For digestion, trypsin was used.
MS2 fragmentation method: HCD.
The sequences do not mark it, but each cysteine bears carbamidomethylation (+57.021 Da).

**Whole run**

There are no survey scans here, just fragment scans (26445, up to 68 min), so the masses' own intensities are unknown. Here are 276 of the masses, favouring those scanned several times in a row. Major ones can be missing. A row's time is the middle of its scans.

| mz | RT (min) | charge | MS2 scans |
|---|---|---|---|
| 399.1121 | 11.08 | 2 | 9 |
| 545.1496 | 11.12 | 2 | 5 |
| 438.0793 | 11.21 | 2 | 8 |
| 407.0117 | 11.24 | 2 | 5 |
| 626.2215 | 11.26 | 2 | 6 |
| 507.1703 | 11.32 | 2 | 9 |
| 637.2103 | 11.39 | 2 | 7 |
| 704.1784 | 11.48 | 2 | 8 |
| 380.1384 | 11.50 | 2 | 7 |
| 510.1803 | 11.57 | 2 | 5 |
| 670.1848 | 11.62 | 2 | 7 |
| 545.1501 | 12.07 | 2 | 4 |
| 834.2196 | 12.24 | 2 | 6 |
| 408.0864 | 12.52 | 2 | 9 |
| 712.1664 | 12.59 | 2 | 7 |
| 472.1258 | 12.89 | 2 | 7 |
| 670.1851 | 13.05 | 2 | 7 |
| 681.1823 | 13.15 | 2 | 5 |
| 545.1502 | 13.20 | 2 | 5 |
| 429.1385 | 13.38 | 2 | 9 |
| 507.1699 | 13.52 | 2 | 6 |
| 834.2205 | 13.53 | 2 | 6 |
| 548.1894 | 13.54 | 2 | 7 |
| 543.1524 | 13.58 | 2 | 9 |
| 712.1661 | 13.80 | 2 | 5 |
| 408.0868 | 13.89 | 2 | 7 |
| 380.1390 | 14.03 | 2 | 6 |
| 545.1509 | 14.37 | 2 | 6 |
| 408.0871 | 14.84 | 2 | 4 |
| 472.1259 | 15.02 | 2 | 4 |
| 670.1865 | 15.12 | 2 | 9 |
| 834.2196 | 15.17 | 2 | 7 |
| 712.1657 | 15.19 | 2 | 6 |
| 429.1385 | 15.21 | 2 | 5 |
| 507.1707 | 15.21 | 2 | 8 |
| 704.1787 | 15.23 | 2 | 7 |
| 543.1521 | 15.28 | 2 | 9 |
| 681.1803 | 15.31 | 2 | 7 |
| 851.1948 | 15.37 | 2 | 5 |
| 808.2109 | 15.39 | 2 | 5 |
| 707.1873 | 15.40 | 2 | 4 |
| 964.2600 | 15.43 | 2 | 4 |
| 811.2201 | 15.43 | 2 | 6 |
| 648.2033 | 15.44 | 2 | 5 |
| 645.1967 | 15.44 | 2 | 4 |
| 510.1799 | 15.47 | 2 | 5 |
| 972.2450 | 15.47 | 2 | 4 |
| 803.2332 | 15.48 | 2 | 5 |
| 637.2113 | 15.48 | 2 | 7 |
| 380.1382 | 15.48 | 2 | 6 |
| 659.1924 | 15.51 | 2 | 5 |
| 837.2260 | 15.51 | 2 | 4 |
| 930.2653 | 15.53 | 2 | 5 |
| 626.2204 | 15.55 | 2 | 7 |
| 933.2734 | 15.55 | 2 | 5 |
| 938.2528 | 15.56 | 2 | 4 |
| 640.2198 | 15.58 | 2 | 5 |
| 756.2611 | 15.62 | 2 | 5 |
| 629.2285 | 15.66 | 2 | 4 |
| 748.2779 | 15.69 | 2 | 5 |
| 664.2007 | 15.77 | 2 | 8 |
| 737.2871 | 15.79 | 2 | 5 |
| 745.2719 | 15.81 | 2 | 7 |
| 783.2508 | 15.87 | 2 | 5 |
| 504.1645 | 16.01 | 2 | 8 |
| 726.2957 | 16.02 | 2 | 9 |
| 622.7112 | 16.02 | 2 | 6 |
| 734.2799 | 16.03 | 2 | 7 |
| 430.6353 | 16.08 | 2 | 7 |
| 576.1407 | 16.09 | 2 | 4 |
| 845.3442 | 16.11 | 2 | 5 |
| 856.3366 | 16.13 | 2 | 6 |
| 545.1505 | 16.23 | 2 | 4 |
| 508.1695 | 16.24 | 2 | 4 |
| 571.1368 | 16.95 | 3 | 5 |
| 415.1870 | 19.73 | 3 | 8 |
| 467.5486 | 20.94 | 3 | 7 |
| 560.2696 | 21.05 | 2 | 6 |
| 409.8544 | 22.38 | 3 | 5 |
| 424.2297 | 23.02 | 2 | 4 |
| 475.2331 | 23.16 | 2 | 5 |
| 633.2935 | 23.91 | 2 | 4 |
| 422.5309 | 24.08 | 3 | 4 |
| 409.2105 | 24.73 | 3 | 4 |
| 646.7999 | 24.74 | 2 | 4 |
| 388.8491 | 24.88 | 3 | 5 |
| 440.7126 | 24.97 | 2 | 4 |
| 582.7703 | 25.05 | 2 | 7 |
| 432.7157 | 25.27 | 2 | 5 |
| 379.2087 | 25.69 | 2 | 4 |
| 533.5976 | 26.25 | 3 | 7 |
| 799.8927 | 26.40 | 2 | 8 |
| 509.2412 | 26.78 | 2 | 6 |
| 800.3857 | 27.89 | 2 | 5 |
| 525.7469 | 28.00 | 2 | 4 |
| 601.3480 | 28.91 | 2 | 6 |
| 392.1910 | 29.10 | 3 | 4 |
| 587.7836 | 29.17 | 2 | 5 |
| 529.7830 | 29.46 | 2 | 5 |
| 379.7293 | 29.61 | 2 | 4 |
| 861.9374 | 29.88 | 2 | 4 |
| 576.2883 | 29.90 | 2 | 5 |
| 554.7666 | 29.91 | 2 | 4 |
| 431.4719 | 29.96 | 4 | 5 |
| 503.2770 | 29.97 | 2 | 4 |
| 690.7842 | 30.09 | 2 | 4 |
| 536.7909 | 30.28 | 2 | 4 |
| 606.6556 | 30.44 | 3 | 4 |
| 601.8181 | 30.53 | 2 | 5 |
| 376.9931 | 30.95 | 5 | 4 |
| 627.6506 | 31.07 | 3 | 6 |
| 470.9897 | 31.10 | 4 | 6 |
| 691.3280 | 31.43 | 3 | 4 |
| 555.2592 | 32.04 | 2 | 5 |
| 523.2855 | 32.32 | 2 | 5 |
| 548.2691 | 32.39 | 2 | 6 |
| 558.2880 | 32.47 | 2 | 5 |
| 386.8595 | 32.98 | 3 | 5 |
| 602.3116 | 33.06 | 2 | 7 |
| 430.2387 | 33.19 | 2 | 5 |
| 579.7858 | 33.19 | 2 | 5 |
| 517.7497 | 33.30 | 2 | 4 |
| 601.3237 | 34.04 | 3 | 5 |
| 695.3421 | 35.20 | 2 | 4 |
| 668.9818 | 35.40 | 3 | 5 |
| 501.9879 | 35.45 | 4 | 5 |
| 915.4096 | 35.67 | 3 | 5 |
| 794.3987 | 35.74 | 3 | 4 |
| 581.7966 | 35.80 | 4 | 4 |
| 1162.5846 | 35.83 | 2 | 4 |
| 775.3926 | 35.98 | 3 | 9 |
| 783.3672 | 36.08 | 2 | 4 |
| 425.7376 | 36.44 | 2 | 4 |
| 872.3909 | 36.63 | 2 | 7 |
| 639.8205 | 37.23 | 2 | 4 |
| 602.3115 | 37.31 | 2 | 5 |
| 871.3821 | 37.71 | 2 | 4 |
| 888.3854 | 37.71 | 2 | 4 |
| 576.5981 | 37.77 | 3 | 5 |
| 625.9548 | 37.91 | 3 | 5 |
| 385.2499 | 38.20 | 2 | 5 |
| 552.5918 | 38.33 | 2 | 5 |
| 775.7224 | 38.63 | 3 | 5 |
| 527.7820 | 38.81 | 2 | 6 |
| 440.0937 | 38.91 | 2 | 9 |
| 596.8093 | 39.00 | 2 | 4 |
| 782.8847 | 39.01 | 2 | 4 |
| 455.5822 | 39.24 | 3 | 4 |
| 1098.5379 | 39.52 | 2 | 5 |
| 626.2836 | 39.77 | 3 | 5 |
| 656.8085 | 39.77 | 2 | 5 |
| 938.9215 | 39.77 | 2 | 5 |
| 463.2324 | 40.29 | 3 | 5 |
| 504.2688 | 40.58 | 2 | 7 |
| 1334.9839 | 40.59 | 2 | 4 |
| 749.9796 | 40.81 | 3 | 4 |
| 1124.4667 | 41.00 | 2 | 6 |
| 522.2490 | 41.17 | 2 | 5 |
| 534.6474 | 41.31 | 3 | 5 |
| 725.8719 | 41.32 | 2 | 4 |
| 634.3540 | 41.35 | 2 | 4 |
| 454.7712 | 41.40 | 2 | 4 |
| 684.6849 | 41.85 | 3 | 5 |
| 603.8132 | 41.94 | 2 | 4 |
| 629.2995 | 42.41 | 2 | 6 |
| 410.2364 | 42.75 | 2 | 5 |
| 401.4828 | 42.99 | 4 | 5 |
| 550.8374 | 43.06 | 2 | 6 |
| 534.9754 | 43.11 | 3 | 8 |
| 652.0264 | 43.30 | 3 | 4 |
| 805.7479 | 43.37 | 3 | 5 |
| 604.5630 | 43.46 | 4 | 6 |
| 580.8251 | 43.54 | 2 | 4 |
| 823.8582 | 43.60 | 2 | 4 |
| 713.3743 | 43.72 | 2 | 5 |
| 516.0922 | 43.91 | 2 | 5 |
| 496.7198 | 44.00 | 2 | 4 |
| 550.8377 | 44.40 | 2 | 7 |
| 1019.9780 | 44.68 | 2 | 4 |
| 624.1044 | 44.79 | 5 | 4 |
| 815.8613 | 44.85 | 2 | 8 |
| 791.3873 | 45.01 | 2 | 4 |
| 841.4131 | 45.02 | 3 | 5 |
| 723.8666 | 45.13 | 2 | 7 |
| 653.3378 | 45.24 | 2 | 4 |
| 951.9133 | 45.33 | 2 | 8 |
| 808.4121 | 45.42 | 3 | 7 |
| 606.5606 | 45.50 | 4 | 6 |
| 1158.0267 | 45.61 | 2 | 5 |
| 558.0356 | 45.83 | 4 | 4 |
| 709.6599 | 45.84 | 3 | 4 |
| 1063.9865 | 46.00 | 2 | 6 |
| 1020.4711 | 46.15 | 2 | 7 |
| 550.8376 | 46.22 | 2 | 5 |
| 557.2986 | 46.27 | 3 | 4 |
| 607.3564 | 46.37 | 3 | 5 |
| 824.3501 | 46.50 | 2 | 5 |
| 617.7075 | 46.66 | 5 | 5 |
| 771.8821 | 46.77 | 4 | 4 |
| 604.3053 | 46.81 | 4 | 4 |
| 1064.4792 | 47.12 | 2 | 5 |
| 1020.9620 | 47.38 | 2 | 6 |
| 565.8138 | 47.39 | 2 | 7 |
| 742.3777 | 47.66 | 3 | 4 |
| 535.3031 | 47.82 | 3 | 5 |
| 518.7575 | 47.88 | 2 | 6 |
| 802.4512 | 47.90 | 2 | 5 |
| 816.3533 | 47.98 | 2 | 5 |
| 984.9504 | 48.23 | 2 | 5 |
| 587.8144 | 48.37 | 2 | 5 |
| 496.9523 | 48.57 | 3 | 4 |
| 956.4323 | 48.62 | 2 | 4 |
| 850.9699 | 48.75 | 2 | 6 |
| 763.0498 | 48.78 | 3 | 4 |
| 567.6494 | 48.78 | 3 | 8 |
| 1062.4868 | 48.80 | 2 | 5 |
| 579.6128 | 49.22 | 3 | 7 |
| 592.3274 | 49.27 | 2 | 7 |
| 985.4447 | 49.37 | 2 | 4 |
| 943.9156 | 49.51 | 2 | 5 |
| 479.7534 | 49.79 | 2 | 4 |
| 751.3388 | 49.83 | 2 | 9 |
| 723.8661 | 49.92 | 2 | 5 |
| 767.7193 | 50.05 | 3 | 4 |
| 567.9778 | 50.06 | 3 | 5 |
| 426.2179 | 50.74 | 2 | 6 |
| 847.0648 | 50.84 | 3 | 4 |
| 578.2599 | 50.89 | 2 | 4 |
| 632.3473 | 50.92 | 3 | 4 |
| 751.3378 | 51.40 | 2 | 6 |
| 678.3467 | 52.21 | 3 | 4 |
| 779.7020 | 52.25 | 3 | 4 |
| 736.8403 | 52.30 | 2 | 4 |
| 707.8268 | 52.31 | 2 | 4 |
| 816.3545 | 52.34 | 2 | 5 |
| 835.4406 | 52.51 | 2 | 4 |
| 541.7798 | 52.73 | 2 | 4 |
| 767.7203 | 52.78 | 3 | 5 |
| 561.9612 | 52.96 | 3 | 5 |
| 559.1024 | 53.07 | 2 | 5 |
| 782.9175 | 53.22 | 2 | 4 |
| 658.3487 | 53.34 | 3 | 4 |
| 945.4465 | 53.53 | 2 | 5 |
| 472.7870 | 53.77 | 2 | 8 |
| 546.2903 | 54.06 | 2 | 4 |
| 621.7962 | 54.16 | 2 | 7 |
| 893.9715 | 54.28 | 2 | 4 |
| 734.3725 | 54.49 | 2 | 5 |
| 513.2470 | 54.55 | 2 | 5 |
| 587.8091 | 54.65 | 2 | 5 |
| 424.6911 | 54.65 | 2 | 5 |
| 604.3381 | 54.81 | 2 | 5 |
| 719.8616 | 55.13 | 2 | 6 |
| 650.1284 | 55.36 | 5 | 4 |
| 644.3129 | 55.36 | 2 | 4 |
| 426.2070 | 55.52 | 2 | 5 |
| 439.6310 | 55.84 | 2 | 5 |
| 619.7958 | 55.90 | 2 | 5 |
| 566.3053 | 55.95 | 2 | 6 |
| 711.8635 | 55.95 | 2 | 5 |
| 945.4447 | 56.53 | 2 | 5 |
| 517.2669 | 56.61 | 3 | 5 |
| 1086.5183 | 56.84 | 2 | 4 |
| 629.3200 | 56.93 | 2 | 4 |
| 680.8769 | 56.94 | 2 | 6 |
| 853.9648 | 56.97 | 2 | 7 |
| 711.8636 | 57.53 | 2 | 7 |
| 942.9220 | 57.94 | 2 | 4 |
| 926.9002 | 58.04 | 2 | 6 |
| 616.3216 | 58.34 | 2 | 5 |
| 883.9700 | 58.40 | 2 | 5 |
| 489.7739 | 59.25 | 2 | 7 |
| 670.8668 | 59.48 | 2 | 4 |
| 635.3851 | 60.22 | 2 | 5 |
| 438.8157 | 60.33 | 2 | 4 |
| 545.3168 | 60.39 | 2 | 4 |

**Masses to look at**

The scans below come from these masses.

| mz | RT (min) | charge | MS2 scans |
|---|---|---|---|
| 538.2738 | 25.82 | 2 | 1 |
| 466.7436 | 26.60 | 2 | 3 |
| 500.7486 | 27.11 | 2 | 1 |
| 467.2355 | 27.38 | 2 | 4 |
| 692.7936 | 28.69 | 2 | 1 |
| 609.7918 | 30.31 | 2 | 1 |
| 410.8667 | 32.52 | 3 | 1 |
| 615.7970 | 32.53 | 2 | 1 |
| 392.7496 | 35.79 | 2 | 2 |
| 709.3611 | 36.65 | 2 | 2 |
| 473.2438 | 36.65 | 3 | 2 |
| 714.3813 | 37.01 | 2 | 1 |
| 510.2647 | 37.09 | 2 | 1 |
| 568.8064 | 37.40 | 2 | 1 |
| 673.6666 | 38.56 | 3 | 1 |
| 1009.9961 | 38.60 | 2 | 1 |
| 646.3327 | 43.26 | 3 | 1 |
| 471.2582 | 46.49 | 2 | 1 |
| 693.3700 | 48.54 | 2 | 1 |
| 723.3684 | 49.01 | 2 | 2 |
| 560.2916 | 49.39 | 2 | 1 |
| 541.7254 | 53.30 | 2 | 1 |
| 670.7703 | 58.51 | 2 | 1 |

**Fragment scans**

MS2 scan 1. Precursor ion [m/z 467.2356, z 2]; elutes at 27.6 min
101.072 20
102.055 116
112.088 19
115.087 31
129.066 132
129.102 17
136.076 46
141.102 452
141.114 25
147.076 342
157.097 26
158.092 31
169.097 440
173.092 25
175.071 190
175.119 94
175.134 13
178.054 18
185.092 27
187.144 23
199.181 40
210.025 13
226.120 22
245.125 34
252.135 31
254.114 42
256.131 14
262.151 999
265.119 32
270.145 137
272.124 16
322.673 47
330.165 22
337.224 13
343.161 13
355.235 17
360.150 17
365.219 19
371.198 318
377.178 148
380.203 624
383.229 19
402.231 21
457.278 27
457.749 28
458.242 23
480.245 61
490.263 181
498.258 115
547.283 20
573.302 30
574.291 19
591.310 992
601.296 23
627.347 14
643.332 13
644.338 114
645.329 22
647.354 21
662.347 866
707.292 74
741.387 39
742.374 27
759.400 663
Proposed sequence: none found

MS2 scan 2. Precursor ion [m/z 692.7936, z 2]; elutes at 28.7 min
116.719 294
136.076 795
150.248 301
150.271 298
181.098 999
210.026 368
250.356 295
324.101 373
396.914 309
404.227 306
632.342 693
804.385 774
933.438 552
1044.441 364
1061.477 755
Proposed sequence: YCQEGDVEGATR - 90%
Matched peaks: 404.227: y4 | 632.342: y6 | 804.385: y8 | 933.438: y9 | 1061.477: y10 | 324.101: b2 | 1044.441: y10-NH3 | 136.076: imm. Y

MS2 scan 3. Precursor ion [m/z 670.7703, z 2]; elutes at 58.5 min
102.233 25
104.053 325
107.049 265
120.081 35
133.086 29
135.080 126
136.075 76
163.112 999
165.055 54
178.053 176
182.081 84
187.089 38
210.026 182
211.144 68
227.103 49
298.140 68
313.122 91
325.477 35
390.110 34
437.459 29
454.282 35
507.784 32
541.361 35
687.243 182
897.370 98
Proposed sequence: NCDPEAPLMMY - 99%
Matched peaks: 182.081: y1 | 313.122: y2 | 390.110: b3 | 687.243: b6 | 897.370: b8 | 298.140: internal PEA | 104.053: imm. M | 136.075: imm. Y

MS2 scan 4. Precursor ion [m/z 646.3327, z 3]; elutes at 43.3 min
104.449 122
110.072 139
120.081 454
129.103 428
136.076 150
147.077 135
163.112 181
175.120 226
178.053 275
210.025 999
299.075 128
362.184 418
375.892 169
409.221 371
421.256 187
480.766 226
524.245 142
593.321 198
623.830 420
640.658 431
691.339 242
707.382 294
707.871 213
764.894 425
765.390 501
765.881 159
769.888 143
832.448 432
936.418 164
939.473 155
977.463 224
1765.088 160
Proposed sequence: RLEYELRPGALDDFSR - 90%
Matched peaks: 175.120: y1 | 409.221: y3 | 524.245: y4 | 977.463: y9 | 623.830: y11++ | 769.888: y13++ | 691.339: b5 | 480.766: b7++ | 593.321: b10++ | 707.382: b12++ | 764.894: b13++ | 640.658: precursor-NH3+++ | 120.081: imm. F | 136.076: imm. Y | 765.390: b13++ 13C

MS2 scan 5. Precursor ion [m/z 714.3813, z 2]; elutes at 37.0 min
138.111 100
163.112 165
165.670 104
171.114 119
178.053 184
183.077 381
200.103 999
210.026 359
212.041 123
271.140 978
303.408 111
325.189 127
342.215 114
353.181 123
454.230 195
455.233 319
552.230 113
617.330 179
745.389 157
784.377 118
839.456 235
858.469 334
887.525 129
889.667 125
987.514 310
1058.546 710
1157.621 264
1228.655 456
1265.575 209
Proposed sequence: AQAVAELQNEVQK - 99%
Matched peaks: 617.330: y5 | 745.389: y6 | 858.469: y7 | 987.514: y8 | 1058.546: y9 | 1157.621: y10 | 1228.655: y11 | 200.103: b2 | 271.140: b3 | 183.077: b2-NH3 | 353.181: b4-NH3 | 171.114: internal AV

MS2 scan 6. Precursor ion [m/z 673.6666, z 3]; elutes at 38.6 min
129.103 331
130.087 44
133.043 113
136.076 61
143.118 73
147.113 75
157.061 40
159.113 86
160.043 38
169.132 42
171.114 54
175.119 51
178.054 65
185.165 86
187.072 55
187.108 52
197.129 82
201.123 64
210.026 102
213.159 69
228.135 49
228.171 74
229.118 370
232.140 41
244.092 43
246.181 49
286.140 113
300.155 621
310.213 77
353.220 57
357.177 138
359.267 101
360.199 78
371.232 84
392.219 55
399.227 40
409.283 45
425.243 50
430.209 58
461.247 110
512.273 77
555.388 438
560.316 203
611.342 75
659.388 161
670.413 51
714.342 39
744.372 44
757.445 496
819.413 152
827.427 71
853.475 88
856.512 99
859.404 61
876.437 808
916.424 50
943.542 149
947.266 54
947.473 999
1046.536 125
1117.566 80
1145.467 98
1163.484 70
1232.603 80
Proposed sequence: VKLCNEDGCSVSDPVLVK - 99%
Matched peaks: 147.113: y1 | 246.181: y2 | 359.267: y3 | 555.388: y5 | 670.413: y6 | 757.445: y7 | 856.512: y8 | 943.542: y9 | 228.171: b2 | 744.372: b6 | 859.404: b7 | 430.209: b7++ | 916.424: b8 | 1163.484: b10 | 129.103: y1-H2O | 130.087: y1-NH3 | 1145.467: b10-H2O | 310.213: internal PVL | 409.283: internal PVLV | 425.243: internal DPVL | 133.043: imm. C(cam)

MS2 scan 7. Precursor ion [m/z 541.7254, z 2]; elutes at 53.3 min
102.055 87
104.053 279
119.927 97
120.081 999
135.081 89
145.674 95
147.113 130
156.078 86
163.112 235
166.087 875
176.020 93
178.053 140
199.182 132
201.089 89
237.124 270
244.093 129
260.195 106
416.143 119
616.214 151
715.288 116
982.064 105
Proposed sequence: AEDQGDVMAF - 99%
Matched peaks: 166.087: y1 | 237.124: y2 | 201.089: b2 | 616.214: b6 | 715.288: b7 | 244.093: internal DQ | 416.143: internal DQGD | 102.055: imm. E | 104.053: imm. M | 120.081: imm. F

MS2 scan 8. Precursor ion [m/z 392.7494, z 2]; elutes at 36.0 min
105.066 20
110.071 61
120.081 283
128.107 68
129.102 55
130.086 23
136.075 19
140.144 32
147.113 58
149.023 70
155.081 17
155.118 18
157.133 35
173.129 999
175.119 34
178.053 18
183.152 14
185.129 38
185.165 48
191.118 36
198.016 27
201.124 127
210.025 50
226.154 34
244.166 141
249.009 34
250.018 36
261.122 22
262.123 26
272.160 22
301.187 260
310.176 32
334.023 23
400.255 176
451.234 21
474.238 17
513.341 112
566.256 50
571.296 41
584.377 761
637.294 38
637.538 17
Proposed sequence: SIAIVGPK - 99%
Matched peaks: 147.113: y1 | 244.166: y2 | 301.187: y3 | 400.255: y4 | 513.341: y5 | 584.377: y6 | 201.124: b2 | 272.160: b3 | 129.102: y1-H2O | 130.086: y1-NH3 | 226.154: y2-H2O | 173.129: a2 | 155.081: internal GP | 157.133: internal IA-CO | 185.129: internal IA

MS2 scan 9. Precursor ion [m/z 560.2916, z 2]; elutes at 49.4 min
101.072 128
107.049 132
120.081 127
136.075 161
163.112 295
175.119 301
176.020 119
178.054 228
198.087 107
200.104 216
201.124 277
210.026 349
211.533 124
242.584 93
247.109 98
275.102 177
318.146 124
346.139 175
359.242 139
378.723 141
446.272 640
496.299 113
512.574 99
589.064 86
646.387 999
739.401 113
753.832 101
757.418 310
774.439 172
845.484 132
Proposed sequence: (pyro)-QYAQSLSLAR - 99%
Matched peaks: 175.119: y1 | 359.242: y3 | 446.272: y4 | 646.387: y6 | 774.439: y7 | 845.484: y8 | 275.102: b2 | 346.139: b3 | 757.418: y7-NH3 | 378.723: y7-H2O++ | 247.109: a2 | 318.146: a3 | 200.104: internal AQ | 201.124: internal SL | 101.072: imm. Q | 136.075: imm. Y

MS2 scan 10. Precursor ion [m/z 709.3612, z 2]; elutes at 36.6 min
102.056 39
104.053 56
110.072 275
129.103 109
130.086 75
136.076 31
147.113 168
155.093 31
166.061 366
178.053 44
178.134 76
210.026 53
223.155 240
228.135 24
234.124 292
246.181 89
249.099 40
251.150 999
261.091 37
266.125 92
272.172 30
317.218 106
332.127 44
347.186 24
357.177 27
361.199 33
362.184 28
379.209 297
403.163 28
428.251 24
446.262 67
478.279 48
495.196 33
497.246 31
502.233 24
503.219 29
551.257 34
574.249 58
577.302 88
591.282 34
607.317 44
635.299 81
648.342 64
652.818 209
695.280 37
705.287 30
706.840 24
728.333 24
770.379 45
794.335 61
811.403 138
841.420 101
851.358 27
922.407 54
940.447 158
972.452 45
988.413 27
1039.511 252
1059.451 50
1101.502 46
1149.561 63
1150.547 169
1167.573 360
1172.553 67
Proposed sequence: LHQVEYAMEAVK - 99%
Matched peaks: 147.113: y1 | 246.181: y2 | 317.218: y3 | 446.262: y4 | 577.302: y5 | 648.342: y6 | 811.403: y7 | 940.447: y8 | 1039.511: y9 | 1167.573: y10 | 652.818: y11++ | 251.150: b2 | 379.209: b3 | 478.279: b4 | 607.317: b5 | 770.379: b6 | 841.420: b7 | 972.452: b8 | 1101.502: b9 | 551.257: b9++ | 129.103: y1-H2O | 130.086: y1-NH3 | 428.251: y4-H2O | 1149.561: y10-H2O | 1150.547: y10-NH3 | 361.199: b3-H2O | 362.184: b3-NH3 | 223.155: a2 | 228.135: internal QV | 261.091: internal ME | 266.125: internal HQ | 332.127: internal AME | 357.177: internal QVE | 403.163: internal AMEA | 102.056: imm. E | 104.053: imm. M | 110.072: imm. H | 136.076: imm. Y

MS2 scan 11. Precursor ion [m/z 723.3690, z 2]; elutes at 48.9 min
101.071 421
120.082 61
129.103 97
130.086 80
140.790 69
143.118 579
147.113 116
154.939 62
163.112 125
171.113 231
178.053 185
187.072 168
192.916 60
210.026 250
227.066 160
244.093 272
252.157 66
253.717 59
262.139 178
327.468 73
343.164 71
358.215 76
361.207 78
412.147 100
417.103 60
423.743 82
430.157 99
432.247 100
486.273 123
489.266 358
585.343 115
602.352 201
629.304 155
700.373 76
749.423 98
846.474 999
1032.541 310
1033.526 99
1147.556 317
Proposed sequence: GIQDGEPFLGAVDK - 99%
Matched peaks: 147.113: y1 | 262.139: y2 | 361.207: y3 | 432.247: y4 | 489.266: y5 | 602.352: y6 | 749.423: y7 | 846.474: y8 | 423.743: y8++ | 1032.541: y10 | 1147.556: y11 | 171.113: b2 | 129.103: y1-H2O | 130.086: y1-NH3 | 629.304: y12-H2O++ | 143.118: a2 | 187.072: internal GE | 244.093: internal QD | 343.164: internal GAVD | 358.215: internal PFL | 430.157: internal QDGE | 486.273: internal PFLGA | 585.343: internal PFLGAV | 101.071: imm. Q | 120.082: imm. F

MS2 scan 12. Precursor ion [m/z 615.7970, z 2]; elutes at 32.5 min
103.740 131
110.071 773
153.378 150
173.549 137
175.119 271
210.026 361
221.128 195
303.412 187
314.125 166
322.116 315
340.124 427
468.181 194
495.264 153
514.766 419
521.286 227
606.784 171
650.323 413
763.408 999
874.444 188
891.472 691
Proposed sequence: SDHQLEQAFR - 99%
Matched peaks: 175.119: y1 | 521.286: y4 | 650.323: y5 | 763.408: y6 | 891.472: y7 | 514.766: y8++ | 340.124: b3 | 468.181: b4 | 874.444: y7-NH3 | 322.116: b3-H2O | 606.784: precursor-H2O++ | 110.071: imm. H

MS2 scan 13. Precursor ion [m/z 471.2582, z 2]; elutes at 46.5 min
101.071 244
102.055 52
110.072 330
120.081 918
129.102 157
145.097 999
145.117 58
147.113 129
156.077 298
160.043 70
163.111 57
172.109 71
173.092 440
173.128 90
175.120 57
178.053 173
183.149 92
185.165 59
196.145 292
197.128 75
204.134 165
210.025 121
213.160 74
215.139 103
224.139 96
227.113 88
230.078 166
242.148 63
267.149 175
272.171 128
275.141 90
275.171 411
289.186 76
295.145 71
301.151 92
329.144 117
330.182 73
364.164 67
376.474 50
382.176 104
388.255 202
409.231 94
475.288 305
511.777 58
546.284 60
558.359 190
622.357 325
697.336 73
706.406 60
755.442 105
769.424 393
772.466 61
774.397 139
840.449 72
Proposed sequence: TAFFSIAGK - 99%
Matched peaks: 147.113: y1 | 204.134: y2 | 275.171: y3 | 388.255: y4 | 475.288: y5 | 622.357: y6 | 769.424: y7 | 173.092: b2 | 129.102: y1-H2O | 145.097: a2 | 242.148: internal IAG | 267.149: internal FF-CO | 295.145: internal FF | 364.164: internal FFS-H2O | 382.176: internal FFS | 120.081: imm. F

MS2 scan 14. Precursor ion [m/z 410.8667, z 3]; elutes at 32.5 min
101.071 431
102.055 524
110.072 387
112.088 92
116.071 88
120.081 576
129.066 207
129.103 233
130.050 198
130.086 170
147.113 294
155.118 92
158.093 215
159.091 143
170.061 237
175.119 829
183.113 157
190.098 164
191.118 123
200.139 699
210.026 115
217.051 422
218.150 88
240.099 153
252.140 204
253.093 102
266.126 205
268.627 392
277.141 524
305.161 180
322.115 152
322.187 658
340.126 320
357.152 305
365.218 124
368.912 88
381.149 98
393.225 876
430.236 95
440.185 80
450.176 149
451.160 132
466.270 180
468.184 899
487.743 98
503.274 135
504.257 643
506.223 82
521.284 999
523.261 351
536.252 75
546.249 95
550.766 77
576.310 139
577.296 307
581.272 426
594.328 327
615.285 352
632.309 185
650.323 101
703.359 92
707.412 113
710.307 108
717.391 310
Same neutral mass as scan 12, in a different charge state and at about the same time. Recurring here: scan 12's b3, b4, y1, y4 and y5.
Proposed sequence: SDHQLEQAFR - 99%
Matched peaks: 175.119: y1 | 322.187: y2 | 393.225: y3 | 521.284: y4 | 650.323: y5 | 340.126: b3 | 468.184: b4 | 581.272: b5 | 710.307: b6 | 158.093: y1-NH3 | 305.161: y2-NH3 | 503.274: y4-H2O | 504.257: y4-NH3 | 632.309: y5-H2O | 322.115: b3-H2O | 450.176: b4-H2O | 451.160: b4-NH3 | 253.093: internal DH | 266.126: internal HQ | 381.149: internal DHQ | 101.071: imm. Q | 102.055: imm. E | 110.072: imm. H | 112.088: imm. R-NH3 | 120.081: imm. F

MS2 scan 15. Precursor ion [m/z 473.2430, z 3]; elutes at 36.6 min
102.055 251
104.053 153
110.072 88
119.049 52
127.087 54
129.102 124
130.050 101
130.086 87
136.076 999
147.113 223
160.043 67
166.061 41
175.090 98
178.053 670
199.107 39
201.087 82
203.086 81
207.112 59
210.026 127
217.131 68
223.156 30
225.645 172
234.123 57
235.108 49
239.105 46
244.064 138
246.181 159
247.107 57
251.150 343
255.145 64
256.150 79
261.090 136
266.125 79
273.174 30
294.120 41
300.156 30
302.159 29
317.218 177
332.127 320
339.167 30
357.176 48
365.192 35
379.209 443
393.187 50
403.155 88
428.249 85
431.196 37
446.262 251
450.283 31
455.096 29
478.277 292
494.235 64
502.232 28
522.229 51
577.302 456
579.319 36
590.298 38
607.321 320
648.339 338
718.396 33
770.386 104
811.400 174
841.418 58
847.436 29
Same neutral mass as scan 10, at another charge and at about the same time. The peaks in common include that scan's b7, y1, y2, y3, y4, y5, y6 and y7.
Proposed sequence: LHQVEYAMEAVK - 99%
Matched peaks: 147.113: y1 | 246.181: y2 | 317.218: y3 | 446.262: y4 | 577.302: y5 | 648.339: y6 | 811.400: y7 | 251.150: b2 | 379.209: b3 | 478.277: b4 | 607.321: b5 | 770.386: b6 | 841.418: b7 | 129.102: y1-H2O | 130.086: y1-NH3 | 428.249: y4-H2O | 590.298: b5-NH3 | 223.156: a2 | 450.283: a4 | 175.090: internal AM-CO | 201.087: internal EA | 203.086: internal AM | 207.112: internal YA-CO | 235.108: internal YA | 261.090: internal ME | 266.125: internal HQ | 300.156: internal EAV | 332.127: internal AME | 339.167: internal QVE-H2O | 357.176: internal QVE | 365.192: internal HQV | 431.196: internal MEAV | 494.235: internal HQVE | 102.055: imm. E | 104.053: imm. M | 110.072: imm. H | 136.076: imm. Y

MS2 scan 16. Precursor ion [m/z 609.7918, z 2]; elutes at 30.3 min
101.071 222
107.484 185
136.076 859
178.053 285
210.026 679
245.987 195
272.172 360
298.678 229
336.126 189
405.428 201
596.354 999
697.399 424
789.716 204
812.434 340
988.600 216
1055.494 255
Proposed sequence: YDQDTPVQPR - 99%
Matched peaks: 272.172: y2 | 596.354: y5 | 298.678: y5++ | 697.399: y6 | 812.434: y7 | 1055.494: y9 | 101.071: imm. Q | 136.076: imm. Y

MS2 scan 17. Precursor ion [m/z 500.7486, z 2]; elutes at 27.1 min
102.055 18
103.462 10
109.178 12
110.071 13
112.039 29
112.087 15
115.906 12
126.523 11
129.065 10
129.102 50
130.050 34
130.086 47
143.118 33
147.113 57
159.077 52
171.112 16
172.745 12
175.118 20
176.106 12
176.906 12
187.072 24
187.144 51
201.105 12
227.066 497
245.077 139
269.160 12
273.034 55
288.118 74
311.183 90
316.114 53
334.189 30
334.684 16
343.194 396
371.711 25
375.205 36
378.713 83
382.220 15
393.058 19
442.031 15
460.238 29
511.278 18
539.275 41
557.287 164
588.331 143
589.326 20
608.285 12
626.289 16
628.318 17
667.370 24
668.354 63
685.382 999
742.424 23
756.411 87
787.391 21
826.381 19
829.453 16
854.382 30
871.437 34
Proposed sequence: (ac)-SDAPGRPMK - 99%
Matched peaks: 147.113: y1 | 375.205: y3 | 588.331: y5 | 685.382: y6 | 343.194: y6++ | 378.713: y7++ | 871.437: y8 | 130.050: b1 | 245.077: b2 | 316.114: b3 | 626.289: b6 | 854.382: b8 | 129.102: y1-H2O | 130.086: y1-NH3 | 668.354: y6-NH3 | 334.684: y6-NH3++ | 227.066: b2-H2O | 102.055: a1 | 288.118: a3 | 159.077: internal DA-CO | 187.072: internal DA | 311.183: internal PGR | 382.220: internal APGR | 539.275: internal PGRPM | 112.087: imm. R-NH3

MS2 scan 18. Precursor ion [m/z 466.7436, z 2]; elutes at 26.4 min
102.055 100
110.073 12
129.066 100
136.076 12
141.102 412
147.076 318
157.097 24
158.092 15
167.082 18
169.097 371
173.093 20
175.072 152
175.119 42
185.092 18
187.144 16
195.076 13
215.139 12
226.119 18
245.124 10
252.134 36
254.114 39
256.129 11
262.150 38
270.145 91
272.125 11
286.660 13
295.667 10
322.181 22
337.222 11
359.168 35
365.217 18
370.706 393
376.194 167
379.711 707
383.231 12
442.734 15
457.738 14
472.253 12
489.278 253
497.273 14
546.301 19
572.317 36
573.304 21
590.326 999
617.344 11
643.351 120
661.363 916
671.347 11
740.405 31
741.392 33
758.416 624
Proposed sequence: SSPATADKR - 99%
Matched peaks: 175.119: y1 | 489.278: y4 | 590.326: y5 | 295.667: y5++ | 661.363: y6 | 758.416: y7 | 379.711: y7++ | 175.072: b2 | 272.125: b3 | 158.092: y1-NH3 | 472.253: y4-NH3 | 572.317: y5-H2O | 573.304: y5-NH3 | 286.660: y5-H2O++ | 643.351: y6-H2O | 322.181: y6-H2O++ | 740.405: y7-H2O | 741.392: y7-NH3 | 370.706: y7-H2O++ | 254.114: b3-H2O | 147.076: a2 | 457.738: precursor-H2O++ | 141.102: internal PA-CO | 157.097: internal SP-CO | 167.082: internal SP-H2O | 169.097: internal PA | 173.093: internal AT | 185.092: internal SP | 252.134: internal PAT-H2O | 256.129: internal SPA | 270.145: internal PAT

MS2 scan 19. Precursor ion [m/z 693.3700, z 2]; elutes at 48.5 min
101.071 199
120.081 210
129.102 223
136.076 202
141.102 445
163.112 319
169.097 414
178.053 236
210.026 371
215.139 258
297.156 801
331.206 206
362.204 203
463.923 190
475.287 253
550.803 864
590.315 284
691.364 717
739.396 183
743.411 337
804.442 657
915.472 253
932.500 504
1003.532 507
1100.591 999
Proposed sequence: DGLPAQLTDLNTK - 99%
Matched peaks: 362.204: y3 | 475.287: y4 | 590.315: y5 | 691.364: y6 | 804.442: y7 | 932.500: y8 | 1003.532: y9 | 1100.591: y10 | 550.803: y10++ | 129.102: y1-H2O | 915.472: y8-NH3 | 141.102: internal PA-CO | 169.097: internal PA | 215.139: internal LT | 297.156: internal PAQ | 101.071: imm. Q

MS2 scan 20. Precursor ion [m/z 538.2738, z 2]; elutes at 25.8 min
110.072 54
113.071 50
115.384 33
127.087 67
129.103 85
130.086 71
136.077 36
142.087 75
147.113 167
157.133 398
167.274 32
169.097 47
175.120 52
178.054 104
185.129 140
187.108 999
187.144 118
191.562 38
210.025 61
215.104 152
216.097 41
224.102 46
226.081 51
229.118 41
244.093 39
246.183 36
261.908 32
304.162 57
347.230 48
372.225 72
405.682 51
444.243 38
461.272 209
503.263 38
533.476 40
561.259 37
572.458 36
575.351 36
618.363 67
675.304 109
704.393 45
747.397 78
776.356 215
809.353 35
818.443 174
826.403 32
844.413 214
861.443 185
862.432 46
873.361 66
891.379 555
Proposed sequence: DVNER(cit)NTVK - 90%
Matched peaks: 147.113: y1 | 246.183: y2 | 347.230: y3 | 461.272: y4 | 618.363: y5 | 747.397: y6 | 861.443: y7 | 215.104: b2 | 129.103: y1-H2O | 130.086: y1-NH3 | 444.243: y4-NH3 | 844.413: y7-NH3 | 187.108: a2 | 216.097: internal NT | 226.081: internal NE-H2O | 244.093: internal NE

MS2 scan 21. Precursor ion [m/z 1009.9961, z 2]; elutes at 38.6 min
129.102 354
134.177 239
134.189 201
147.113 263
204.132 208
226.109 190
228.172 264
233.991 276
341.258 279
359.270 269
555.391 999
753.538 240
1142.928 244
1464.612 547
The same neutral mass as scan 6, in a different charge state and at about the same time. Recurring here: that scan's b2, y1, y3 and y5.
Proposed sequence: VKLCNEDGCSVSDPVLVK - 90%
Matched peaks: 147.113: y1 | 359.270: y3 | 555.391: y5 | 228.172: b2 | 341.258: b3 | 1464.612: b13 | 129.102: y1-H2O

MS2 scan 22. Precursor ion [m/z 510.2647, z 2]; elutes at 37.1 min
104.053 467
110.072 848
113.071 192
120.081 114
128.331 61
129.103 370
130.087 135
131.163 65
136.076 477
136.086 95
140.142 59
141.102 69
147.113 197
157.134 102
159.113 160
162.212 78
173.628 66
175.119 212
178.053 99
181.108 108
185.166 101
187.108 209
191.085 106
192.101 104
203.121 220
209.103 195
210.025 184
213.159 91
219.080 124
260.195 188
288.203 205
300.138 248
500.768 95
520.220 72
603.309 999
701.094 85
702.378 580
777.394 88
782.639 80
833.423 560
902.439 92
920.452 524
Proposed sequence: VSMVGEEIR - 99%
Matched peaks: 175.119: y1 | 288.203: y2 | 603.309: y5 | 702.378: y6 | 833.423: y7 | 920.452: y8 | 187.108: b2 | 902.439: y8-H2O | 300.138: b3-H2O | 159.113: a2 | 191.085: internal SM-CO | 219.080: internal SM | 104.053: imm. M

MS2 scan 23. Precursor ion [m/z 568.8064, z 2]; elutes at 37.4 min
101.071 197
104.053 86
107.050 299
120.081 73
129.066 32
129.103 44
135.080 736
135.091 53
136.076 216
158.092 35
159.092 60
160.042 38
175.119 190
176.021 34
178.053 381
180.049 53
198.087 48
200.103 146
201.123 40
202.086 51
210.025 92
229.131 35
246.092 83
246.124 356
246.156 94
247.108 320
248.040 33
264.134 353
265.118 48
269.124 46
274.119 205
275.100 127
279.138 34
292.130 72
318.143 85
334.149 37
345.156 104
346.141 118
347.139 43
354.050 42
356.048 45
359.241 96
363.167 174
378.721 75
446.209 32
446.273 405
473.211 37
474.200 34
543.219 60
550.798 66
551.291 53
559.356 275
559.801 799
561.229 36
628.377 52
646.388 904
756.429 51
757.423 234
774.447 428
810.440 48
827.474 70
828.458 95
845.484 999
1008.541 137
Compared with scan 9, this peptide measures about 17.03 Da heavier. The peaks in common include that scan's y1, y3, y4, y6, y7 and y8. Shifted by that mass: scan 9's b2 to 292.130, b3 to 363.167.
Proposed sequence: QYAQSLSLAR - 99%
Matched peaks: 175.119: y1 | 246.156: y2 | 359.241: y3 | 446.273: y4 | 559.356: y5 | 646.388: y6 | 774.447: y7 | 845.484: y8 | 1008.541: y9 | 292.130: b2 | 363.167: b3 | 158.092: y1-NH3 | 229.131: y2-NH3 | 628.377: y6-H2O | 756.429: y7-H2O | 757.423: y7-NH3 | 378.721: y7-H2O++ | 827.474: y8-H2O | 828.458: y8-NH3 | 274.119: b2-H2O | 275.100: b2-NH3 | 345.156: b3-H2O | 346.141: b3-NH3 | 473.211: b4-H2O | 474.200: b4-NH3 | 561.229: b5-NH3 | 101.071: a1 | 264.134: a2 | 559.801: precursor-H2O++ | 200.103: internal AQ | 201.123: internal SL | 136.076: imm. Y

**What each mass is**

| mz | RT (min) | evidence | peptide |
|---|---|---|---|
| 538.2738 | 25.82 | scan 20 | DVNER(cit)NTVK |
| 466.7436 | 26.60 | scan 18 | SSPATADKR |
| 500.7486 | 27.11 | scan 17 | (ac)-SDAPGRPMK |
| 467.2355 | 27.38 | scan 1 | unlabelled |
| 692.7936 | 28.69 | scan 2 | YCQEGDVEGATR |
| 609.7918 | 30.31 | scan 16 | YDQDTPVQPR |
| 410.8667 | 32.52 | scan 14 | SDHQLEQAFR |
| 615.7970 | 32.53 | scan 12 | SDHQLEQAFR |
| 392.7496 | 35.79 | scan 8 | SIAIVGPK |
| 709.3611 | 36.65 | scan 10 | LHQVEYAMEAVK |
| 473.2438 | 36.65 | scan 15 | LHQVEYAMEAVK |
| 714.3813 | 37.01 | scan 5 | AQAVAELQNEVQK |
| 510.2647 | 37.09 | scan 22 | VSMVGEEIR |
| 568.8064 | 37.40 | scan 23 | QYAQSLSLAR |
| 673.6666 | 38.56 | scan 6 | VKLCNEDGCSVSDPVLVK |
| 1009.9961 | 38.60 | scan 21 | VKLCNEDGCSVSDPVLVK |
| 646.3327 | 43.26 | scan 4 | RLEYELRPGALDDFSR |
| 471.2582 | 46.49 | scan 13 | TAFFSIAGK |
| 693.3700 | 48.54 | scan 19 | DGLPAQLTDLNTK |
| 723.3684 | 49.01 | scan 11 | GIQDGEPFLGAVDK |
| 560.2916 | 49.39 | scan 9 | (pyro)-QYAQSLSLAR |
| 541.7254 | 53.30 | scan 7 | AEDQGDVMAF |
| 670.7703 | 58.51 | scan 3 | NCDPEAPLMMY |